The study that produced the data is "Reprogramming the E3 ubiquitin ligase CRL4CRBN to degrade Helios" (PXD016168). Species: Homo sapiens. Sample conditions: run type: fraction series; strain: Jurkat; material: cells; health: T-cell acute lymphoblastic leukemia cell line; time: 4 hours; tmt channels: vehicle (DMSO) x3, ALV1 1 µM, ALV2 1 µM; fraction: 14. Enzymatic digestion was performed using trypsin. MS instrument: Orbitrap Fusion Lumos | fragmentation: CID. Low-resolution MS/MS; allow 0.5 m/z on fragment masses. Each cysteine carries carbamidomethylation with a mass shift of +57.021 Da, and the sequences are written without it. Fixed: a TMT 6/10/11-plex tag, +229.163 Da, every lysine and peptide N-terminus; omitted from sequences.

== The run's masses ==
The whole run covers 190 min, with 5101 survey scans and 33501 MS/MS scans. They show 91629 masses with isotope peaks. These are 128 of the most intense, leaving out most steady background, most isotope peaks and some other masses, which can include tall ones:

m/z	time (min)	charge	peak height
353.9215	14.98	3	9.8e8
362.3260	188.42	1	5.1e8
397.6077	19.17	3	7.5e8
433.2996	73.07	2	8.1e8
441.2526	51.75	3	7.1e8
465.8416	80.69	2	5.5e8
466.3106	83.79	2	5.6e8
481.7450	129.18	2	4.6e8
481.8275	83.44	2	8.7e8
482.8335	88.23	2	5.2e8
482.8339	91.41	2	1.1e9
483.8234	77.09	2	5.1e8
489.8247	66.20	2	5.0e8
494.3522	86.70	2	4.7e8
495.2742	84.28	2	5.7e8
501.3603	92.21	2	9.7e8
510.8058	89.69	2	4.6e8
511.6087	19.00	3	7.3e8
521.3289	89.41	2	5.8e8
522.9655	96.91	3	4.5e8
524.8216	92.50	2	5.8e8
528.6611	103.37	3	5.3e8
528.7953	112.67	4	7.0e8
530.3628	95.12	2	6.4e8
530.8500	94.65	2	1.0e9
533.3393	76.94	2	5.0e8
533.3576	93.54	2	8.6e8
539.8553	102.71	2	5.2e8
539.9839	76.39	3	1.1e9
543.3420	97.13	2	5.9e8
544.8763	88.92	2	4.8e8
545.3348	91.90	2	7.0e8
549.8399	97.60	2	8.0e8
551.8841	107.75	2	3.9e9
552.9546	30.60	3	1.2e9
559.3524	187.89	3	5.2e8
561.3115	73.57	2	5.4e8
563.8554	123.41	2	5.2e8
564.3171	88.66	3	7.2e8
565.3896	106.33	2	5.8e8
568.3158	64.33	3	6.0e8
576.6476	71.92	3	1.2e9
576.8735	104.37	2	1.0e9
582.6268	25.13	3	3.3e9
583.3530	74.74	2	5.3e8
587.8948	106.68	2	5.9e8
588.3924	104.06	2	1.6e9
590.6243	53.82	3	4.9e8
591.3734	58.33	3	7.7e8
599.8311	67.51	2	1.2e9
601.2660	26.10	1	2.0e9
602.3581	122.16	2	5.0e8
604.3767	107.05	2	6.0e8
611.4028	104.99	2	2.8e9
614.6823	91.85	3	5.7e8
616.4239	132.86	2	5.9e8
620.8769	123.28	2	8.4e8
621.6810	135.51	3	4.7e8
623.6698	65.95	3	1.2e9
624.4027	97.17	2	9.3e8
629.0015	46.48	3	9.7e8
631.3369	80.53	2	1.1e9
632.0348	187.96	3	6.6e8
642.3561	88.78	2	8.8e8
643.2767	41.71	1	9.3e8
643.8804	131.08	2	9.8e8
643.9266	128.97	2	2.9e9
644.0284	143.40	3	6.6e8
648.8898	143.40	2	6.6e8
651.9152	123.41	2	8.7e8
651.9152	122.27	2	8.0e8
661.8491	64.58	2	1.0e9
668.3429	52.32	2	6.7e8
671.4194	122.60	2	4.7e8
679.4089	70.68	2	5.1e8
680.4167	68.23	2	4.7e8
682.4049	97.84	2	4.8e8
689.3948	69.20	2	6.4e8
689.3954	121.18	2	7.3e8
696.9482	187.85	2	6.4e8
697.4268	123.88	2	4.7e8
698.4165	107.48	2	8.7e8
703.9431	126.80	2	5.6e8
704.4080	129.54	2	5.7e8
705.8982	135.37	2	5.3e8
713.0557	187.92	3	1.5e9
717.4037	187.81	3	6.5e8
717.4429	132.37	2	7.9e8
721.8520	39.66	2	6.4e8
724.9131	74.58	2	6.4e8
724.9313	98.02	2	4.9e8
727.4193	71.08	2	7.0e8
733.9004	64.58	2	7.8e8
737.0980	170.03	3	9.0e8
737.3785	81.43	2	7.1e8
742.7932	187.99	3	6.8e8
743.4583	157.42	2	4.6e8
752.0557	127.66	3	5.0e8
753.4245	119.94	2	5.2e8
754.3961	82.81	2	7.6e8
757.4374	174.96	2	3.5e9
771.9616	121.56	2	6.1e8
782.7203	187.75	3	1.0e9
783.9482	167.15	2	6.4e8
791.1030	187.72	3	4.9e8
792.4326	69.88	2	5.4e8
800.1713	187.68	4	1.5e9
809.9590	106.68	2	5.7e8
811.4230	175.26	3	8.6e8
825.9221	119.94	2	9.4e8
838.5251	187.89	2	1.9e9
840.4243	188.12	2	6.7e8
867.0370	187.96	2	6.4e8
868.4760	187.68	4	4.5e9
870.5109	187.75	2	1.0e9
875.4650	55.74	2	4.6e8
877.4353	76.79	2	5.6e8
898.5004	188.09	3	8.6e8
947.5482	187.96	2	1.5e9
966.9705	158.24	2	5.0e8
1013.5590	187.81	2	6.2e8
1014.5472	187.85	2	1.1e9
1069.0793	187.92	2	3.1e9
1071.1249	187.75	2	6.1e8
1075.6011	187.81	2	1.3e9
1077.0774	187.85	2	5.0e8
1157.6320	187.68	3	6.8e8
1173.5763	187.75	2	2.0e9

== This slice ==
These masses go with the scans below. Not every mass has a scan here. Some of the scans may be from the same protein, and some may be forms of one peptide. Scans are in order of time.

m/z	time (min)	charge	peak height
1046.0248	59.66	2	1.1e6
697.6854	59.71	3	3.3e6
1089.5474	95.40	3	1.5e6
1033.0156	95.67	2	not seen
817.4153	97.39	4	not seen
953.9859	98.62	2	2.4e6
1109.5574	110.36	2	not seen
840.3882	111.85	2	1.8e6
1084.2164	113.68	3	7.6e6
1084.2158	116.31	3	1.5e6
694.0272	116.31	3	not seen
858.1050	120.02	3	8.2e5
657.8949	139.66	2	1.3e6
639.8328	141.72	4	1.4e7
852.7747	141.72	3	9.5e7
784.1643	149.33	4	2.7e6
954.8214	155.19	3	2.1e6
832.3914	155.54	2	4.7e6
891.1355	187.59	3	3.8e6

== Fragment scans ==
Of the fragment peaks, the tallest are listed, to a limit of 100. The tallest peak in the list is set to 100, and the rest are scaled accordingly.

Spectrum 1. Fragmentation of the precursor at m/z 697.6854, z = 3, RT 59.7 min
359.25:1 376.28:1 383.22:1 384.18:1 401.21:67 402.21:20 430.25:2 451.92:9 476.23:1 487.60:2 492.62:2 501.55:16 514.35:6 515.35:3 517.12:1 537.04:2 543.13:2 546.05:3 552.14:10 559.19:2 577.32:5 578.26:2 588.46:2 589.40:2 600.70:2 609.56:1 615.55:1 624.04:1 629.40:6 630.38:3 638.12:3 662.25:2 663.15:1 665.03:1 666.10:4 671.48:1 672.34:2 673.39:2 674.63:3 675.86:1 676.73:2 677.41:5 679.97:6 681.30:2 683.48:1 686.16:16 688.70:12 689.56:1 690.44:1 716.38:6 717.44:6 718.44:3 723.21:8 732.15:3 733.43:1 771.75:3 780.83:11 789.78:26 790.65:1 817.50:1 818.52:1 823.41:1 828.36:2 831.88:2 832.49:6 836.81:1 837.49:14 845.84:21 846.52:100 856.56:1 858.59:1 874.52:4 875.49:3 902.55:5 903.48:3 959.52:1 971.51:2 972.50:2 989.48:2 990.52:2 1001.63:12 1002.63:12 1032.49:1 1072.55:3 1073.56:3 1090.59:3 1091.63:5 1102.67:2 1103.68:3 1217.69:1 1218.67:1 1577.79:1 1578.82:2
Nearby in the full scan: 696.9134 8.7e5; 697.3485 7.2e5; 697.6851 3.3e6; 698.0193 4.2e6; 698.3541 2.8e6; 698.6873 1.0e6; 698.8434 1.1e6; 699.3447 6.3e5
Putative peptide: SLSAEQGVTDGTSDIPER
Est. probability: 0.99
Next best: -
From: Chromodomain-helicase-DNA-binding protein 6 (CHD6, Q8TD26)
Annotated peaks: 401.21: y3+ | 789.78: b14++ | 845.84: b15++ | 402.21: y3+ isotope | 501.55: b8++ | 688.70: b12++ | 1001.63: b8+ | 780.83: b14-H2O++ or b14-NH3++ | 552.14: b9++ | 451.92: b7++ | 723.21: b13-H2O++ | 514.35: y4+ | 716.38: y6+ | 629.40: y5+ | 902.55: b7+ | 874.52: y8+ | 732.15: b13++ | 1090.59: y10+ | 638.12: b11++ | 1073.56: y10-NH3+ | 630.38: y5+ isotope | 903.48: b7+ isotope | 515.35: y4+ isotope | 1072.55: y10-H2O+ | 546.05: y10++ | 588.46: b4+ | 989.48: y9+ | 1102.67: b9+ | 1217.69: b10+

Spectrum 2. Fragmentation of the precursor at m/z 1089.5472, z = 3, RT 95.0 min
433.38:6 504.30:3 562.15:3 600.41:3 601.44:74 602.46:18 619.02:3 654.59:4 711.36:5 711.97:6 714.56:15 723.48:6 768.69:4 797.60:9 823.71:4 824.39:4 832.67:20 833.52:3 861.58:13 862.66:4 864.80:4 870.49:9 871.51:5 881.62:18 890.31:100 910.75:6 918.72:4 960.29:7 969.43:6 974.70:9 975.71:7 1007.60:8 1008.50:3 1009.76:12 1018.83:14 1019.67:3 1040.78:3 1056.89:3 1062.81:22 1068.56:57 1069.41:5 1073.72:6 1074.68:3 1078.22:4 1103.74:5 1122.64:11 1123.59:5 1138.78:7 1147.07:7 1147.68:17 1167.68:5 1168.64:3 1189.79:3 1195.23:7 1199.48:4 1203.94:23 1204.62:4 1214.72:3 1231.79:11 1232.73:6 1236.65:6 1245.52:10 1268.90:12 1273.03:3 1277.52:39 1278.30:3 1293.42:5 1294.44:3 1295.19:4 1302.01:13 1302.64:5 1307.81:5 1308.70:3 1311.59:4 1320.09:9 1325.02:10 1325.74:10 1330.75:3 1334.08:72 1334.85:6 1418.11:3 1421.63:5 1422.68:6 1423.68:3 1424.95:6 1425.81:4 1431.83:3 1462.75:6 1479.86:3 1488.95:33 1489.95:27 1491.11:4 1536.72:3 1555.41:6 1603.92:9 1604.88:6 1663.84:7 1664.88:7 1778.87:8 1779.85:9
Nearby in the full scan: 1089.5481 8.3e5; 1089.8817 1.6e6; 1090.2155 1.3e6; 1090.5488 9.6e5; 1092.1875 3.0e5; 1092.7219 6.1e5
Putative peptide: GGPPGQFHDNANGGQN[+0.9840]GTVQEIM[+15.9949]IPAGK
Est. probability: 0.55
Next best: GGPPGQFHDNAN[+0.9840]GGQNGTVQEIM[+15.9949]IPAGK 0.35
The site of the modification is ambiguous.
From: Far upstream element-binding protein 2 (KHSRP, Q92945)
Annotated peaks, assuming the first: 890.31: b16++ | 601.44: y4+ | 1334.08: b24++ | 1277.52: b23++ | 1488.95: y12+ | 1489.95: y12+ isotope | 1203.94: b22++ | 832.67: b15++ | 602.46: y4+ isotope | 714.56: y5+ | 1018.83: b19++ | 861.58: y6+ | 1009.76: b19-H2O++ | 1231.79: y9+ | 1122.64: b9+ | 1325.02: b24-H2O++ or b24-NH3++ | 974.70: y7+ | 1779.85: b16+ isotope | 1603.92: y13+ | 870.49: b7+ | 1007.60: b8+ | 1778.87: b16+ | 1147.07: b21++ | 975.71: y7+ isotope | 1664.88: b15+ isotope | 1663.84: b15+ | 723.48: b6+ | 433.38: y2+ | 1604.88: y13+ isotope | 1236.65: b10+ | 1232.73: y9+ isotope | 1123.59: b9+ isotope | 871.51: b7+ isotope | 1103.74: y8+ | 1307.81: b11+ | 862.66: y6+ isotope | 1308.70: b11+ isotope | 1330.75: y10+ | 1214.72: y9-NH3+ | 1008.50: b8+ isotope | 1431.83: y11+

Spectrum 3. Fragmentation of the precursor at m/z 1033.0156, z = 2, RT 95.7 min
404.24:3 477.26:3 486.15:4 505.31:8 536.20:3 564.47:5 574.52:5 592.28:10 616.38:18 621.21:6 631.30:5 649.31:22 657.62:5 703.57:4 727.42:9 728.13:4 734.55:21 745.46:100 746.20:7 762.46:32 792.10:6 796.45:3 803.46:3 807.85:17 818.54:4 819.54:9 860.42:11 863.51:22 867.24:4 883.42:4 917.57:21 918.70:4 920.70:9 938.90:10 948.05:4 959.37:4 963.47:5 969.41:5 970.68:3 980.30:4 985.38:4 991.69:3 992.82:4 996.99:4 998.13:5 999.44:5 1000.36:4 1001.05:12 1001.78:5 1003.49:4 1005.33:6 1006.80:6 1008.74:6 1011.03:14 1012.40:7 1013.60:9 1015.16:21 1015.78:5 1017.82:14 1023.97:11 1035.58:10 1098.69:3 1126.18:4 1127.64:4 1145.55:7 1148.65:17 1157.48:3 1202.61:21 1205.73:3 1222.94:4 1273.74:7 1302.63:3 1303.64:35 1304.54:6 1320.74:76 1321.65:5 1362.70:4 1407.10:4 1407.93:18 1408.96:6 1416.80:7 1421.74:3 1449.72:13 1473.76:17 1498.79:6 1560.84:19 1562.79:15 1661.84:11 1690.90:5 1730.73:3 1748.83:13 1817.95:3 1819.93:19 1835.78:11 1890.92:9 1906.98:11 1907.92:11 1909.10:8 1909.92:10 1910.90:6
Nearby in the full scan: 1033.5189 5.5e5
Putative peptide: SSTSGITGDIGDELQEAR
Est. probability: 0.99
Next best: -
From: Chromodomain-helicase-DNA-binding protein 6 (CHD6, Q8TD26)
Annotated peaks: 745.46: y6+ | 1320.74: b12+ | 1303.64: y12+ | 762.46: b6+ | 649.31: b5+ | 863.51: b7+ | 1202.61: y11+ | 917.57: y8+ | 734.55: a6+ | 1560.84: y15+ | 1819.93: b16+ | 616.38: y5+ | 1473.76: y14+ | 1148.65: b10+ | 1562.79: b14+ | 1748.83: y17+ | 1449.72: b13+ | 860.42: y7+ | 1661.84: y16+ | 1023.97: precursor-H2O++ | 1035.58: b9+ | 592.28: b4+ | 1890.92: b17+ | 1013.60: y9-NH3+ | 920.70: b8+ | 727.42: y6-H2O+ | 505.31: b3+ | 1416.80: y13+ | 1145.55: y10+ | 1304.54: y12+ isotope | 1321.65: b12+ isotope | 631.30: b5-H2O+ | 1690.90: b15+ | 918.70: y8+ isotope | 1127.64: y10-H2O+ | 1205.73: b11+ | 1421.74: a13+ | 404.24: b2+ | 477.26: a3+ | 1302.63: b12-H2O+

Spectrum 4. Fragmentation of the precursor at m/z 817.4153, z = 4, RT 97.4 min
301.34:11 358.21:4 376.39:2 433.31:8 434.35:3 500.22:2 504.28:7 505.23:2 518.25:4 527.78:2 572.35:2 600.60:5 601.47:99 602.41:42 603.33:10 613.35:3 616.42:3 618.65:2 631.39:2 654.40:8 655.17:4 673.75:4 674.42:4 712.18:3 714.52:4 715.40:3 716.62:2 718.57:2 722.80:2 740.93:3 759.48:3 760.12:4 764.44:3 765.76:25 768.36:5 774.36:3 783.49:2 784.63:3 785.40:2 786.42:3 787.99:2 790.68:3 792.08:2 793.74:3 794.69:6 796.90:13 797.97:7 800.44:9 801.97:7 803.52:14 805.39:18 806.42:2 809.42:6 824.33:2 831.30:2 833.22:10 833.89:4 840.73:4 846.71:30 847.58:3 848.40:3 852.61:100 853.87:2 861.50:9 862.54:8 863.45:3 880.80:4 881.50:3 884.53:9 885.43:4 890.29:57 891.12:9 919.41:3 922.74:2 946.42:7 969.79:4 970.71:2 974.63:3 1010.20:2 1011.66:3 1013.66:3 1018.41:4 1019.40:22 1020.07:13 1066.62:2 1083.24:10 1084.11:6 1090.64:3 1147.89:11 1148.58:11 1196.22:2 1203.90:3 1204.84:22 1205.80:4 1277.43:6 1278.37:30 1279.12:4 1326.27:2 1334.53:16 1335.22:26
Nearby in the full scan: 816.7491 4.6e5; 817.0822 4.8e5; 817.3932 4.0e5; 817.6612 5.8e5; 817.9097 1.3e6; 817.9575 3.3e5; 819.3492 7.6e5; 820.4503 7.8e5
Putative peptide: GGPPGQFHDNAN[+0.9840]GGQNGTVQEIM[+15.9949]IPAGK
Est. probability: 0.65
Next best: GGPPGQFHDNANGGQN[+0.9840]GTVQEIM[+15.9949]IPAGK 0.20; GGPPGQFHDNANGGQ[+0.9840]NGTVQEIM[+15.9949]IPAGK 0.05; GGPPGQFHDNANGGQNGTVQEIM[+15.9949]IPAGK picked at isotope +1 0.05
From: Far upstream element-binding protein 2 (KHSRP, Q92945)
Annotated peaks, assuming the first: 601.47: y4+ | 890.29: b16++ | 602.41: y4+ isotope | 301.34: y4++ | 833.22: b15++ | 861.50: y6+ | 433.31: y2+ | 714.52: y5+ | 974.63: y7+ | 434.35: y2+ isotope | 376.39: y1+

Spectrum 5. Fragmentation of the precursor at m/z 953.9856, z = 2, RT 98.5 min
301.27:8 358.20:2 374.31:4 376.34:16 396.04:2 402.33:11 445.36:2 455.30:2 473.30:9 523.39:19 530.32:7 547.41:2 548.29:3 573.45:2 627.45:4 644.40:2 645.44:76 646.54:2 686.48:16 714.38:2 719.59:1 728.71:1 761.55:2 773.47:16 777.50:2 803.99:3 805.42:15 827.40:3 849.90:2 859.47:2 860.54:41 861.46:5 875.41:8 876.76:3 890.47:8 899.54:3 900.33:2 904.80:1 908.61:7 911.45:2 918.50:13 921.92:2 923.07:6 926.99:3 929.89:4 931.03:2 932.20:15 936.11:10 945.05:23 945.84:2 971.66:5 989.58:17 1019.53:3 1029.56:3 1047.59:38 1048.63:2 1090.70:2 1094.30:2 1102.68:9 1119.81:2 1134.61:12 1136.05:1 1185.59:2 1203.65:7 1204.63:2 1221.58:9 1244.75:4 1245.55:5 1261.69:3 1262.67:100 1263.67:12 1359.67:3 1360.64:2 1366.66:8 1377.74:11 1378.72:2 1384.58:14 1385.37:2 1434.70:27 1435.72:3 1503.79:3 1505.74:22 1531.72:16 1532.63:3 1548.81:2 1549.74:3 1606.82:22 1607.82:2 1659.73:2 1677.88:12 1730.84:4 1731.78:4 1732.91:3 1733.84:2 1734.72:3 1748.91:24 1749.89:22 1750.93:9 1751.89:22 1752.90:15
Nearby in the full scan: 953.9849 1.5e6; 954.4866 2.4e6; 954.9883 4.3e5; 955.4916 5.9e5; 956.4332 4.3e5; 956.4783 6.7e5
Putative peptide: ATAGDCLESSYFK
Est. probability: 0.99
Next best: -
From: Cyclin-dependent kinase 10 (CDK10, Q15131)
Annotated peaks: 1262.67: y8+ | 645.44: b5+ | 860.54: y5+ | 1047.59: b8+ | 1434.70: y10+ | 945.05: precursor-H2O++ | 1505.74: y11+ | 1606.82: y12+ | 523.39: y2+ | 989.58: y6+ | 1531.72: b12+ | 686.48: y3+ | 376.34: y1+ | 773.47: y4+ | 805.42: b6+ | 1384.58: b11+ | 918.50: b7+ | 1134.61: b9+ | 1263.67: y8+ isotope | 1377.74: y9+ | 402.33: b2+ | 1102.68: y7+ | 473.30: b3+ | 1221.58: b10+ | 1366.66: b11-H2O+ | 890.47: a7+ | 301.27: b1+ | 530.32: b4+ | 1203.65: b10-H2O+ | 971.66: y6-H2O+ | 861.46: y5+ isotope | 1244.75: y8-H2O+ | 627.45: b5-H2O+ | 374.31: a2+ | 1435.72: y10+ isotope | 1029.56: b8-H2O+ | 1503.79: a12+ | 803.99: y12++ | 1019.53: a8+ | 1532.63: b12+ isotope | 1359.67: y9-H2O+ | 445.36: a3+ | 777.50: a6+ | 1204.63: b10-H2O+ isotope | 1607.82: y12+ isotope | 455.30: b3-H2O+ | 1378.72: y9+ isotope | 1048.63: b8+ isotope | 646.54: b5+ isotope

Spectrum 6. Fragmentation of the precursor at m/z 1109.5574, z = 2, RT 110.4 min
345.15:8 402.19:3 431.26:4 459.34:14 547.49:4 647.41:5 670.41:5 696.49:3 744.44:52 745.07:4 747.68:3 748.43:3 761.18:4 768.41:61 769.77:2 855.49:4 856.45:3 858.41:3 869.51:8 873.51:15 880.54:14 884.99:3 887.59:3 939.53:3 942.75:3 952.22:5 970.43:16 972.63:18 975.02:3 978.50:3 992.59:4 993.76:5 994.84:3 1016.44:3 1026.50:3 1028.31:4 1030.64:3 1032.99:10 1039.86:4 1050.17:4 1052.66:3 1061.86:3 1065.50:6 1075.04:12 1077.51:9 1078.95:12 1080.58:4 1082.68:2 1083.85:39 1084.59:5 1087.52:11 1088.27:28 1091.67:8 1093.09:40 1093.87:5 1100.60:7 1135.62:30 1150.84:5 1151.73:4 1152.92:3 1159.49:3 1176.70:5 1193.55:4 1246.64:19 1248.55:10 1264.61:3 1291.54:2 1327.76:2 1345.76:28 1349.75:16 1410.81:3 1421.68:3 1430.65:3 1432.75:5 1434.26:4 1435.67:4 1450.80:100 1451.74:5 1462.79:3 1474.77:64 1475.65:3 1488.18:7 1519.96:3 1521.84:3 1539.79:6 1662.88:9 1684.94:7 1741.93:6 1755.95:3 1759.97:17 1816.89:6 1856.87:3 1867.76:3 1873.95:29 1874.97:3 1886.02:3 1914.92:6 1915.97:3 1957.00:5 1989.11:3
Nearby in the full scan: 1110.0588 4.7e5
Putative peptide: DGGPPDTTIYVEPITEER
Est. probability: 0.99
Next best: -
From: Chromodomain-helicase-DNA-binding protein 6 (CHD6, Q8TD26)
Annotated peaks: 1450.80: y12+ | 1474.77: b12+ | 768.41: b6+ | 744.44: y6+ | 1135.62: y9+ | 1873.95: y17+ | 1345.76: b11+ | 1246.64: b10+ | 972.63: y8+ | 1759.97: y15+ | 970.43: b8+ | 1349.75: y11+ | 873.51: y7+ | 459.34: b3+ | 880.54: y15++ | 1248.55: y10+ | 1662.88: y14+ | 869.51: b7+ | 345.15: b1+ | 1100.60: precursor-H2O++ | 1684.94: b14+ | 1816.89: y16+ | 1914.92: b16+ | 1741.93: y15-H2O+ | 1065.50: b9-H2O+ | 1451.74: y12+ isotope | 1432.75: y12-H2O+ | 647.41: y5+ | 431.26: a3+ | 855.49: y7-H2O+ | 402.19: b2+ | 1475.65: b12+ isotope | 1856.87: y17-NH3+ | 1915.97: b16+ isotope | 1874.97: y17+ isotope | 1327.76: b11-H2O+

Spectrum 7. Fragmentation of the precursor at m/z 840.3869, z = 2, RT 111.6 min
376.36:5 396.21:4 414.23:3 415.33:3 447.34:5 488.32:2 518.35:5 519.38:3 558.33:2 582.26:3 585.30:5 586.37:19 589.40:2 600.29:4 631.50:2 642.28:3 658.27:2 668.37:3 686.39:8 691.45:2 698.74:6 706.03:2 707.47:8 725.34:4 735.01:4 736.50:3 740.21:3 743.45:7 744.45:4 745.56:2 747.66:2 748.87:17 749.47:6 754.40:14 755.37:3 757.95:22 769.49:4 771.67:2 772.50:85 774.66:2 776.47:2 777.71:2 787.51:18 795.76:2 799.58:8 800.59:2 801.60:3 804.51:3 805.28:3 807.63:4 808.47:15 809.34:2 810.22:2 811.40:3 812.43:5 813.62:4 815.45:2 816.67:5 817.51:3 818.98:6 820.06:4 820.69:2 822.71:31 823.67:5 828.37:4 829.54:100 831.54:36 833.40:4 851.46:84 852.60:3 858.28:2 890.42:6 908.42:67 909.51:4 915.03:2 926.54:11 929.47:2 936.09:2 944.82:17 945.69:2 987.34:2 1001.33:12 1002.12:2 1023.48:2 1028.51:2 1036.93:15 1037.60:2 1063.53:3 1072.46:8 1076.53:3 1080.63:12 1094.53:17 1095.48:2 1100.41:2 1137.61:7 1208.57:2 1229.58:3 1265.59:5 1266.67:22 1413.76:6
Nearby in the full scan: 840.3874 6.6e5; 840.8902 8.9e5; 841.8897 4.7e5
Putative peptide: GQGNWGPPGGEM[+15.9949]TF
Est. probability: 0.99
Next best: -
From: Far upstream element-binding protein 2 (KHSRP, Q92945)
Annotated peaks: 829.54: b6+ | 772.50: b5+ | 851.46: y8+ | 908.42: y9+ | 831.54: precursor-H2O++ | 1266.67: b11+ | 586.37: b4+ | 1094.53: y10+ | 754.40: y7+ or b5-H2O+ | 1080.63: b9+ | 926.54: b7+ | 1137.61: b10+ | 1413.76: b12+ | 890.42: y9-H2O+ | 1265.59: y12+ | 812.43: b6-NH3+ | 833.40: y8-H2O+ | 600.29: y5+ | 396.21: y3-H2O+ | 415.33: b2+ | 582.26: y5-H2O+ | 811.40: b6-H2O+ | 852.60: y8+ isotope | 414.23: y3+ | 1076.53: y10-H2O+ | 1063.53: b9-NH3+ | 1208.57: y11+ | 1095.48: y10+ isotope

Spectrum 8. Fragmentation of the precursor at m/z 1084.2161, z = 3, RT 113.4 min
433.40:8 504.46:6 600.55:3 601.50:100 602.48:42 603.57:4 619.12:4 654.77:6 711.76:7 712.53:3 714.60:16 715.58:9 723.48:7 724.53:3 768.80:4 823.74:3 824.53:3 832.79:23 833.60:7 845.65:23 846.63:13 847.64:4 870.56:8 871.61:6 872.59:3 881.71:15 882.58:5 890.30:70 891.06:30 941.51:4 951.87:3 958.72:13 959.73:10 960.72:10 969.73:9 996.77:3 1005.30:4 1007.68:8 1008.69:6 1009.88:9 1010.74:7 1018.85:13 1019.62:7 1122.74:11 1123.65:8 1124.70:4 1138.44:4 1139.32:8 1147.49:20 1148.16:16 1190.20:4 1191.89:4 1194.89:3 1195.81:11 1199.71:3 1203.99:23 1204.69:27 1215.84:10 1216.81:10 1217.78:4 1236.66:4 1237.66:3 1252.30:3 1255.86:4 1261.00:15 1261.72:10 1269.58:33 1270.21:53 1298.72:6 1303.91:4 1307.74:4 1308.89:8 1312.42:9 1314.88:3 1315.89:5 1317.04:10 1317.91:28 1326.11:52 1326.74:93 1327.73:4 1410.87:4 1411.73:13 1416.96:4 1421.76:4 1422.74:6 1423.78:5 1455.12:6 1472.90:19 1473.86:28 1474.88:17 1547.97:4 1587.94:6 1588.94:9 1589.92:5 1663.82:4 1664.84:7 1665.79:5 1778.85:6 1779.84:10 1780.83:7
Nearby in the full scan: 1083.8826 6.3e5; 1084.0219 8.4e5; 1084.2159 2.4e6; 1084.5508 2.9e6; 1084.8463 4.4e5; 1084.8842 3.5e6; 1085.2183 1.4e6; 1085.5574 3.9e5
Putative peptide: GGPPGQFHDNAN[+0.9840]GGQNGTVQEIMIPAGK
Est. probability: 0.45
Next best: GGPPGQFHDNANGGQN[+0.9840]GTVQEIMIPAGK 0.20; GGPPGQFHDN[+0.9840]ANGGQNGTVQEIMIPAGK 0.20; GGPPGQ[+0.9840]FHDNANGGQNGTVQEIMIPAGK 0.05
The site of the modification is ambiguous.
From: Far upstream element-binding protein 2 (KHSRP, Q92945)
Annotated peaks, assuming the first: 601.50: y4+ | 890.30: b16++ | 1326.11: b24++ | 602.48: y4+ isotope | 1269.58: b23++ | 1473.86: y27-H2O++ | 1203.99: b22++ | 845.65: y6+ | 1147.49: b21++ | 1472.90: y12+ | 714.60: y5+ | 846.63: y6+ isotope | 958.72: y7+ | 1018.85: b19++ | 1122.74: b9+ or y20++ | 1215.84: y9+ | 715.58: y5+ isotope | 870.56: b7+ | 1007.68: b8+ | 433.40: y2+ | 1664.84: b15+ | 723.48: b6+ | 1422.74: b12+ | 1778.85: b16+ | 871.61: b7+ isotope | 504.46: y3+ | 1008.69: b8+ isotope | 1423.78: b12+ isotope | 1665.79: b15+ isotope | 1307.74: b11+ | 1236.66: b10+ | 724.53: b6+ isotope | 1314.88: y10+ | 1237.66: b10+ isotope

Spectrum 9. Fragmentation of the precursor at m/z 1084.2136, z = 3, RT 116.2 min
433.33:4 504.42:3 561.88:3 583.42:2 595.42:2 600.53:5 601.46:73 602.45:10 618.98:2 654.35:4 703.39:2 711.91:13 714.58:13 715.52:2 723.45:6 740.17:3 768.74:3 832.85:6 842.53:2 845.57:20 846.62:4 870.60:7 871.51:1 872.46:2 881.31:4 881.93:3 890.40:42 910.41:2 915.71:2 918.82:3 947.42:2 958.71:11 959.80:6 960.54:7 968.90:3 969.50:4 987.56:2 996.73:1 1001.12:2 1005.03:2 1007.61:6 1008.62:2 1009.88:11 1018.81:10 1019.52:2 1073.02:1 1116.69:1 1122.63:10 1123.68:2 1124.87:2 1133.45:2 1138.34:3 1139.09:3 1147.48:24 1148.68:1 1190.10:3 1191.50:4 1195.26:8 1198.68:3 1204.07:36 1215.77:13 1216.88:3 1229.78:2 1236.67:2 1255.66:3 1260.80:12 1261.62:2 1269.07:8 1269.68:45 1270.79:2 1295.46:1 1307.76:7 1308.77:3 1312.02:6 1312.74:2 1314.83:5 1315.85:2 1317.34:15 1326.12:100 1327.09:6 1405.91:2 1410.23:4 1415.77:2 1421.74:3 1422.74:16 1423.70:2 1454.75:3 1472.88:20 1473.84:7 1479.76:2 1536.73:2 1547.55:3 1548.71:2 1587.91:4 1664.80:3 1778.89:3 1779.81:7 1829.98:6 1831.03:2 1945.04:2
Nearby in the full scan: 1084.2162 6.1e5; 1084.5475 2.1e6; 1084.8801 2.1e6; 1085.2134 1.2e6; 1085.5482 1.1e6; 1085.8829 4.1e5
Putative peptide: GGPPGQFHDNAN[+0.9840]GGQNGTVQEIMIPAGK
Est. probability: 0.90
Next best: -
From: Far upstream element-binding protein 2 (KHSRP, Q92945)
Annotated peaks: 1326.12: b24++ | 601.46: y4+ | 890.40: b16++ | 1204.07: b22++ | 1147.48: b21++ | 1472.88: y12+ | 845.57: y6+ | 1422.74: b12+ | 711.91: b12++ | 1215.77: y9+ | 714.58: y5+ | 958.71: y7+ | 1009.88: b19-H2O++ or b19-NH3++ | 1018.81: b19++ | 1122.63: b9+ or y20++ | 602.45: y4+ isotope | 1269.07: b23++ | 870.60: b7+ | 1307.76: b11+ | 959.80: y7+ isotope | 1007.61: b8+ | 723.45: b6+ | 1314.83: y10+ | 433.33: y2+ | 846.62: y6+ isotope | 654.35: b11++ | 504.42: y3+ | 1216.88: y9+ isotope | 1255.66: y22-H2O++ | 1664.80: b15+ | 561.88: b9++ | 1308.77: b11+ isotope | 1778.89: b16+ | 1008.62: b8+ isotope | 618.98: b10++ | 1236.67: b10+ | 1405.91: y25++ | 1423.70: b12+ isotope | 1315.85: y10+ isotope | 1479.76: b13+ | 715.52: y5+ isotope | 595.42: b5+ | 1536.73: b14+ | 871.51: b7+ isotope

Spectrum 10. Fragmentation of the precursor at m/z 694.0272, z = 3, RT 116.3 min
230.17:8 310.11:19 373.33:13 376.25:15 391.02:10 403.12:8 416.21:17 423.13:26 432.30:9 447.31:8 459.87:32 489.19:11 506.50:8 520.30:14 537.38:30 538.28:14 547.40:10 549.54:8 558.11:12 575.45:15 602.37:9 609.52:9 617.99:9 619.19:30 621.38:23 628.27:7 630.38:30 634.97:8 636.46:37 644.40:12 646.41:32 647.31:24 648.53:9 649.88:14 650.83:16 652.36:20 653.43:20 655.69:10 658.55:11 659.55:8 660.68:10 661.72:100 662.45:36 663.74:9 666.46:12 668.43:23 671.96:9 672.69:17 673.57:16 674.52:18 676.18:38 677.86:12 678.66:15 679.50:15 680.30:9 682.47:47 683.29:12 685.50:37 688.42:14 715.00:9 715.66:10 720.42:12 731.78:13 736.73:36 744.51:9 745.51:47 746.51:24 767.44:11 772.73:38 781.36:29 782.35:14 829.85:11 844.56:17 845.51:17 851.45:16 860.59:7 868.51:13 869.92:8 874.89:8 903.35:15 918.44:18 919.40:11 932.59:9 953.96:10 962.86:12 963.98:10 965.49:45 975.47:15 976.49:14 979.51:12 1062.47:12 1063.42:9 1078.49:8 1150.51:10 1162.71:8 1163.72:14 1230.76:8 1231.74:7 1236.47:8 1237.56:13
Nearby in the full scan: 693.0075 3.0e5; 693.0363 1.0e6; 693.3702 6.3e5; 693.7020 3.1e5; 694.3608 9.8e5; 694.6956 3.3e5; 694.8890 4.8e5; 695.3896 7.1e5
Putative peptide: IGFVVVSSSGHEDGFSAR
Est. probability: 0.99
Next best: -
From: Centrosomal protein of 104 kDa (CEP104, O60308)
Annotated peaks: 745.51: b5+ | 772.73: b13++ | 459.87: y8++ | 646.41: b4+ | 537.38: y5+ | 781.36: y7+ | 746.51: b5+ isotope | 668.43: y13++ | 652.36: y6+ | 918.44: y8+ | 844.56: b6+ | 575.45: y11++ | 975.47: y9+ | 520.30: y5-NH3+ | 782.35: y7+ isotope | 538.28: y5+ isotope | 1062.47: y10+ | 919.40: y8+ isotope | 767.44: y15++ | 547.40: b3+ | 1063.42: y10+ isotope | 715.00: b12++ | 1162.71: b10+ | 874.89: b15++ | 1236.47: y12+ | 860.59: y17-H2O++

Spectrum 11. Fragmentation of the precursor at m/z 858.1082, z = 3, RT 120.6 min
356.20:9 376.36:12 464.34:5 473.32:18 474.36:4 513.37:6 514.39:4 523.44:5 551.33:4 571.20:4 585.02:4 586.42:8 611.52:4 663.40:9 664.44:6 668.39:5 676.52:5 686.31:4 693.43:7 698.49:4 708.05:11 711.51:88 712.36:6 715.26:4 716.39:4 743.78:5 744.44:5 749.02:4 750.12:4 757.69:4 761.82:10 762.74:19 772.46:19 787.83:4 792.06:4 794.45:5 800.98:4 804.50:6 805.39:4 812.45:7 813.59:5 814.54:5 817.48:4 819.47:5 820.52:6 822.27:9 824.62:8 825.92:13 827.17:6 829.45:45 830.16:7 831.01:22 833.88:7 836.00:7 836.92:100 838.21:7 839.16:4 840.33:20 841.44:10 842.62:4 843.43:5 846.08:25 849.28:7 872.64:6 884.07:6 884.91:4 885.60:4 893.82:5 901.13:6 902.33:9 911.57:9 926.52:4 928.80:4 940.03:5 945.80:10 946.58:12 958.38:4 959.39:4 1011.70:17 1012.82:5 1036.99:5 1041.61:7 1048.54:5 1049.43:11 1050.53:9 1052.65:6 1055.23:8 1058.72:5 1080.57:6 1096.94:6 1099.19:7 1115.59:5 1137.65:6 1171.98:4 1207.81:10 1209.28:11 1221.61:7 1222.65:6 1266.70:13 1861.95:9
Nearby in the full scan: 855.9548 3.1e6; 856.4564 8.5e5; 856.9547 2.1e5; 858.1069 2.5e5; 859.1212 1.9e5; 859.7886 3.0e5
Relative to scan 7, the neutral mass is about 892.54 Da heavier. The peaks in common include that scan's b4+, b5+, b6+, b7+, b9+, b10+ and b11+.
Putative peptide: GQGNWGPPGGEM[+15.9949]TFSIPTHK
Est. probability: 0.99
Next best: -
From: Far upstream element-binding protein 2 (KHSRP, Q92945)
Annotated peaks: 711.51: y4+ | 829.45: b6+ | 772.46: b5+ | 762.74: y19+++ | 1266.70: b11+ | 376.36: y1+ | 356.20: y4++ | 1861.95: b16+ | 911.57: y6+ | 663.40: y16+++ | 824.62: y5+ | 586.42: b4+ | 812.45: b6-NH3+ | 1041.61: y7-NH3+ | 1099.19: b19++ | 513.37: y2+ | 872.64: y14++ | 901.13: y15++ | 712.36: y4+ isotope | 1137.65: b10+ | 1052.65: a9+ | 1080.57: b9+ | 744.44: a5+ | 1058.72: y7+ | 813.59: b6-NH3+ isotope | 926.52: b7+

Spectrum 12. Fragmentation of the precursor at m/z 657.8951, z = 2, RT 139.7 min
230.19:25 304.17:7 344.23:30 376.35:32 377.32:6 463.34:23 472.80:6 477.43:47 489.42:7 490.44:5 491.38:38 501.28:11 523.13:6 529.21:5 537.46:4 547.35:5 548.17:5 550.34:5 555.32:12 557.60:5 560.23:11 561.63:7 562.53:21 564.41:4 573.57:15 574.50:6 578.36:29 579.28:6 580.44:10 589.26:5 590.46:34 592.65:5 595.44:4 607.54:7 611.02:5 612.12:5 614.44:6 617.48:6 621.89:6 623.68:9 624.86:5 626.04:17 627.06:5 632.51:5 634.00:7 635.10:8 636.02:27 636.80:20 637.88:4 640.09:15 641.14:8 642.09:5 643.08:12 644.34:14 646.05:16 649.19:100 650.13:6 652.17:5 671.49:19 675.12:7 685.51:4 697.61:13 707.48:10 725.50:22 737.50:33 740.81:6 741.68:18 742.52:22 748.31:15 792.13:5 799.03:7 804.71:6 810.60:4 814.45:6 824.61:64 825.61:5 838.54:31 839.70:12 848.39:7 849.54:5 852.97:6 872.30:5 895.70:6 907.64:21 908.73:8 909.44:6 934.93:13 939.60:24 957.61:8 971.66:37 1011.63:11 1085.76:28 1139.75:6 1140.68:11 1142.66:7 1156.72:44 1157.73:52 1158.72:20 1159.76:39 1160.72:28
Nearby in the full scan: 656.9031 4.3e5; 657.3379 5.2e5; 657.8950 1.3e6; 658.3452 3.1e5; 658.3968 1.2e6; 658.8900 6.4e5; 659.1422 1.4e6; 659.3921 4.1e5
Putative peptide: NFSFLTK
Est. probability: 0.99
Next best: -
From: Chromodomain-helicase-DNA-binding protein 6 (CHD6, Q8TD26)
Annotated peaks: 649.19: precursor-H2O++ | 824.61: y5+ | 477.43: y2+ | 491.38: b2+ | 971.66: y6+ | 590.46: y3+ | 737.50: y4+ | 376.35: y1+ | 838.54: b5+ | 344.23: b1+ | 578.36: b3+ | 939.60: b6+ | 463.34: a2+ | 725.50: b4+ | 839.70: b5+ isotope | 707.48: b4-H2O+ | 377.32: y1+ isotope | 579.28: b3+ isotope | 825.61: y5+ isotope | 550.34: a3+

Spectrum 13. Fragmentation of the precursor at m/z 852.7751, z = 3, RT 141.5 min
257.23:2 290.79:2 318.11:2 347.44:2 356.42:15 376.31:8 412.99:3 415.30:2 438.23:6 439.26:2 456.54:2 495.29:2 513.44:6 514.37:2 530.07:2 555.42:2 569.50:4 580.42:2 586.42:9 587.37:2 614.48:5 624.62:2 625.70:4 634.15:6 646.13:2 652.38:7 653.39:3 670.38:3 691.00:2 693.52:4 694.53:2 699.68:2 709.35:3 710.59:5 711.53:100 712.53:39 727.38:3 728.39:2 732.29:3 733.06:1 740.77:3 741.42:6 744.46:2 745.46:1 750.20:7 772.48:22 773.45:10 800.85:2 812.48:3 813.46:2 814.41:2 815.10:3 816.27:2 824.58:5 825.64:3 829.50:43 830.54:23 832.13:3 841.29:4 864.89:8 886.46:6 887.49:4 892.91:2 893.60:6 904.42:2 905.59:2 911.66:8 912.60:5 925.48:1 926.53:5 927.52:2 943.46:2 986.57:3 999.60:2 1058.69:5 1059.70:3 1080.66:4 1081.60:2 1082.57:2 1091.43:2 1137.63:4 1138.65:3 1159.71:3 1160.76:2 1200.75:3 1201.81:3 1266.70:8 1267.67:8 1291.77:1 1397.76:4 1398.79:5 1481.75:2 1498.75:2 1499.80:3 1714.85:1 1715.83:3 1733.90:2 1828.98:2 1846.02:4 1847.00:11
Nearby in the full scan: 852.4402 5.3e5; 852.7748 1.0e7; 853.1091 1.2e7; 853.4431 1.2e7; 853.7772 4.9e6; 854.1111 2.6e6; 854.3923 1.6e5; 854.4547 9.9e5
Compared with scan 11, this peptide measures about 16.00 Da lighter. The peaks in common include scan 11's b11+, y1+, y2+, y4+, y4++, y5+, y6+ and y7+. Shifted by that mass, divided by the ion's charge: scan 11's b16+ to 1846.02, y14++ to 864.89.
Putative peptide: GQGNWGPPGGEMTFSIPTHK
Est. probability: 0.99
Next best: -
From: Far upstream element-binding protein 2 (KHSRP, Q92945)
Annotated peaks: 711.53: y4+ | 829.50: b6+ | 712.53: y4+ isotope | 830.54: b6+ isotope | 772.48: b5+ | 356.42: y4++ | 773.45: b5+ isotope | 586.42: b4+ | 864.89: y14++ | 911.66: y6+ | 376.31: y1+ | 1266.70: b11+ | 513.44: y2+ | 926.53: b7+ | 824.58: y5+ | 912.60: y6+ isotope | 710.59: y10++ | 1058.69: y7+ | 614.48: y3+ | 693.52: y4-H2O+ | 1397.76: b12+ | 1846.02: b16+ | 1080.66: b9+ | 1137.63: b10+ | 412.99: y5++ | 1059.70: y7+ isotope | 825.64: y5+ isotope | 812.48: b6-NH3+ | 1715.83: b15-NH3+ | 1159.71: y8+ | 1138.65: b10+ isotope | 927.52: b7+ isotope | 587.37: b4+ isotope | 580.42: y8++ | 1160.76: y8+ isotope | 257.23: y2++ | 1081.60: b9+ isotope | 415.30: b2+ | 1828.98: b16-NH3+ | 1498.75: b13+ | 514.37: y2+ isotope | 813.46: b6-NH3+ isotope

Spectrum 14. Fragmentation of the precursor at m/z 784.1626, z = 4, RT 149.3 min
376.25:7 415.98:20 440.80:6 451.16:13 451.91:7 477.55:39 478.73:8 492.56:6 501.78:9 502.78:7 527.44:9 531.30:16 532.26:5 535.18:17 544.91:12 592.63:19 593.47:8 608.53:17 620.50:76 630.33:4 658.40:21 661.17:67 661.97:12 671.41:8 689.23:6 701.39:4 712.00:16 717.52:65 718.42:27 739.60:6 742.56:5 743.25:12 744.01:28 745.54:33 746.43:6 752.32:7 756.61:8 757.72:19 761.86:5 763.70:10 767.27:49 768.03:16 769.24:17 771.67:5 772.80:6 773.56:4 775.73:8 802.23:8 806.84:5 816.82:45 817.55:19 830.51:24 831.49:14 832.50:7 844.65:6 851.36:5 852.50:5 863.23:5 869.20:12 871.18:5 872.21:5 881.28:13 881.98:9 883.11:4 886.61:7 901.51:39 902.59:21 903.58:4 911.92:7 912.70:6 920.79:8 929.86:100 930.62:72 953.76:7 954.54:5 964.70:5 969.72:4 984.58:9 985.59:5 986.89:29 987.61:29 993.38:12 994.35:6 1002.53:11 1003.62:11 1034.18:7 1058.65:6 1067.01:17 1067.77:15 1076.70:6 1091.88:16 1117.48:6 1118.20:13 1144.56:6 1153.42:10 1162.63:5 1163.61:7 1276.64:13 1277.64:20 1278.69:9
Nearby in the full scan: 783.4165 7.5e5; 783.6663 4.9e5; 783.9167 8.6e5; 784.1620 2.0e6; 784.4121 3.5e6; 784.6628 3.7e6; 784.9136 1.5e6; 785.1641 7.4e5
Putative peptide: DADWLATCNPEVVLHDDGYKK
Est. probability: 0.99
Next best: -
From: Chromodomain-helicase-DNA-binding protein 6 (CHD6, Q8TD26)
Annotated peaks: 929.86: y12++ | 620.50: y12+++ | 661.17: y7++ | 717.52: b4+ or y8++ | 767.27: y9++ | 816.82: y10++ | 477.55: y4++ | 901.51: b6+ | 745.54: y15+++ | 986.89: y13++ | 830.51: b5+ | 658.40: y13+++ | 902.59: b6+ isotope | 592.63: y6++ | 1067.01: y14++ | 535.18: y5++ | 531.30: b3+ | 831.49: b5+ isotope | 881.28: y11++ | 1276.64: b9+ | 544.91: y10+++ | 1002.53: b7+ | 984.58: b7-H2O+ | 953.76: y4+ | 376.25: y1+ | 532.26: b3+ isotope | 985.59: b7-H2O+ isotope | 1162.63: b8+

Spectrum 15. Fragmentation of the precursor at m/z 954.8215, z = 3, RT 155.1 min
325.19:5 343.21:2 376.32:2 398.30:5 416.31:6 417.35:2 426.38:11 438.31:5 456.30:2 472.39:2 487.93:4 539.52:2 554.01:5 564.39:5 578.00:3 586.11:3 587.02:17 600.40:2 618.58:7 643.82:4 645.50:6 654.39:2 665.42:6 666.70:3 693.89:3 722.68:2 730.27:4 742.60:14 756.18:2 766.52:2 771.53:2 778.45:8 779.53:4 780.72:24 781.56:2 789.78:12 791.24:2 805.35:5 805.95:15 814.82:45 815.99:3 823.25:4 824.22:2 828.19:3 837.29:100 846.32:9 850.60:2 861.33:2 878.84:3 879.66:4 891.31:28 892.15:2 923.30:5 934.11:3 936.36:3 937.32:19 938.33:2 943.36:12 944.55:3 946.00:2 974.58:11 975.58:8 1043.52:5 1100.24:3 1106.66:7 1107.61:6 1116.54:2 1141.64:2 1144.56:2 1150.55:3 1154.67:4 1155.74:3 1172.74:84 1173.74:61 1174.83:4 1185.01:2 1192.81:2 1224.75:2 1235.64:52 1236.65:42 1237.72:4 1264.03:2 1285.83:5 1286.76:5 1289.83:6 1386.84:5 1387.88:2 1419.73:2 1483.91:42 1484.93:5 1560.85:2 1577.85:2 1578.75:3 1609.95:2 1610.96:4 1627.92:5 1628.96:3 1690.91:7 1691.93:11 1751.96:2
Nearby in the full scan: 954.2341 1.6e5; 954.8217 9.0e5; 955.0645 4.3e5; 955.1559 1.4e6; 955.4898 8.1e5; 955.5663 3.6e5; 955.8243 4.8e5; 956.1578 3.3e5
Putative peptide: WPSSQQYEPSGTLPTPVLTSSAGSR
Est. probability: 0.99
Next best: -
From: Chromodomain-helicase-DNA-binding protein 6 (CHD6, Q8TD26)
Annotated peaks: 837.29: b13-H2O++ | 1172.74: y12+ | 1173.74: y12+ isotope | 1235.64: b8+ | 814.82: y17++ | 1236.65: b8+ isotope | 780.72: b12-H2O++ | 587.02: y12++ | 789.78: b12++ | 943.36: b6+ | 974.58: y10+ | 846.32: b13++ | 975.58: y10+ isotope | 778.45: y8+ | 1106.66: b7+ | 1690.91: b13+ | 416.31: b1+ | 1107.61: b7+ isotope | 665.42: y7+ | 1386.84: y14+ | 564.39: y6+ | 1285.83: y13+ | 1286.76: y13+ isotope | 1627.92: y17+ | 1154.67: y12-H2O+ | 779.53: y8+ isotope | 487.93: y10++ | 1628.96: y17+ isotope | 1155.74: y12-H2O+ isotope | 944.55: b6+ isotope | 693.89: y14++ | 722.68: y15++ | 1577.85: b12+ | 1387.88: y14+ isotope | 417.35: b1+ isotope | 600.40: b3+ | 1419.73: b10+

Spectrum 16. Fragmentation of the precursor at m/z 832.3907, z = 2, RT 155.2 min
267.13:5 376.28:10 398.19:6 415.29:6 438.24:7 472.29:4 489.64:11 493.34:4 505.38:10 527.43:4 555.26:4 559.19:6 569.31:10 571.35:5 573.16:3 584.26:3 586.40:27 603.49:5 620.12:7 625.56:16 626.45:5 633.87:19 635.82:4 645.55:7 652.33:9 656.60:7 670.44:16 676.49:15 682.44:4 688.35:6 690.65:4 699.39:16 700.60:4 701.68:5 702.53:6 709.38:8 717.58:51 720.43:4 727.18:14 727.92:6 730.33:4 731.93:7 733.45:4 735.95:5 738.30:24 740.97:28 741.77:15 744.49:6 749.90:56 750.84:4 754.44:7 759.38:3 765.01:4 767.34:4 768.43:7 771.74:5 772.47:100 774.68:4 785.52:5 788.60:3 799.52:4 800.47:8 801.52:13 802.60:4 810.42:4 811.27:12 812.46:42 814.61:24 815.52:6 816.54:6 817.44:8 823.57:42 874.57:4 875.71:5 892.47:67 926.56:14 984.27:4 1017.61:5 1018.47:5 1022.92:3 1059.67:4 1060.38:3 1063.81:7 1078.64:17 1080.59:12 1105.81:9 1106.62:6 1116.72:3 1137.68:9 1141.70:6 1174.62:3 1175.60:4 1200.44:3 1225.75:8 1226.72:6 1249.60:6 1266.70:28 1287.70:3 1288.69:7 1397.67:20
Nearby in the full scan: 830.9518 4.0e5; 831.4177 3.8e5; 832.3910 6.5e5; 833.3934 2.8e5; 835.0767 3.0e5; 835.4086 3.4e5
Against scan 7, this peptide measures about 15.99 Da lighter. Shared peaks include scan 7's b2+, b4+, b5+, b7+, b9+, b10+ and b11+. Shifted by that mass: scan 7's b12+ to 1397.67, y5+ to 584.26, y9+ to 892.47, y10+ to 1078.64.
Putative peptide: GQGNWGPPGGEMTF
Est. probability: 0.99
Next best: -
From: Far upstream element-binding protein 2 (KHSRP, Q92945)
Annotated peaks: 772.47: b5+ | 892.47: y9+ | 812.46: b6-NH3+ | 823.57: precursor-H2O++ | 1266.70: b11+ | 586.40: b4+ | 738.30: y7+ | 1397.67: b12+ | 1078.64: y10+ | 926.56: b7+ | 801.52: a6+ | 1080.59: b9+ | 569.31: b4-NH3+ | 1137.68: b10+ | 817.44: y8-H2O+ | 754.44: b5-H2O+ | 744.49: a5+ | 415.29: b2+ | 267.13: y2+ | 1175.60: y11-NH3+ | 472.29: b3+ | 720.43: y7-H2O+ | 527.43: y4+ | 1174.62: y11-H2O+ | 584.26: y5+

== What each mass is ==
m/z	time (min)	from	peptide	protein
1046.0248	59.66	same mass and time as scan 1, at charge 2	SLSAEQGVTDGTSDIPER	CHD6
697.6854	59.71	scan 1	SLSAEQGVTDGTSDIPER	CHD6
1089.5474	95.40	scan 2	GGPPGQFHDNANGGQN[+0.9840]GTVQEIM[+15.9949]IPAGK (site uncertain)	KHSRP
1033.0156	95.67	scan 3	SSTSGITGDIGDELQEAR	CHD6
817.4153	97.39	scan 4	GGPPGQFHDNAN[+0.9840]GGQNGTVQEIM[+15.9949]IPAGK (modification uncertain)	KHSRP
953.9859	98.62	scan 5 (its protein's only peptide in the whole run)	ATAGDCLESSYFK	CDK10 (rests on one peptide)
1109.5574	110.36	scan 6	DGGPPDTTIYVEPITEER	CHD6
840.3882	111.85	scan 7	GQGNWGPPGGEM[+15.9949]TF	KHSRP
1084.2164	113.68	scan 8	GGPPGQFHDNAN[+0.9840]GGQNGTVQEIMIPAGK (site uncertain)	KHSRP
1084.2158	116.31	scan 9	GGPPGQFHDNAN[+0.9840]GGQNGTVQEIMIPAGK	KHSRP
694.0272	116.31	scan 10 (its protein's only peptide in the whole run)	IGFVVVSSSGHEDGFSAR	CEP104 (rests on one peptide)
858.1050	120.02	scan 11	GQGNWGPPGGEM[+15.9949]TFSIPTHK	KHSRP
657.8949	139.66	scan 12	NFSFLTK	CHD6
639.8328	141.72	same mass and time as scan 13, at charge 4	GQGNWGPPGGEMTFSIPTHK	KHSRP
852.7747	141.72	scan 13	GQGNWGPPGGEMTFSIPTHK	KHSRP
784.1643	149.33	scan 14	DADWLATCNPEVVLHDDGYKK	CHD6
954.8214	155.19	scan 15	WPSSQQYEPSGTLPTPVLTSSAGSR	CHD6
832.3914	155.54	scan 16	GQGNWGPPGGEMTF	KHSRP
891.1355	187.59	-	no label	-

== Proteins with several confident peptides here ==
- Scans 1, 3, 6, 12, 14 and 15: 6 peptides of Chromodomain-helicase-DNA-binding protein 6 (CHD6, Q8TD26). These scans cover residues 718-724, 1200-1220, 1319-1336, 1517-1534, 2055-2072 and 2113-2137 of its 2715 residues.
- Scans 2, 4, 7, 8, 9, 11, 13 and 16: 3 peptides of Far upstream element-binding protein 2 (KHSRP, Q92945). These scans cover residues 217-244 and 416-435 of its 711 residues.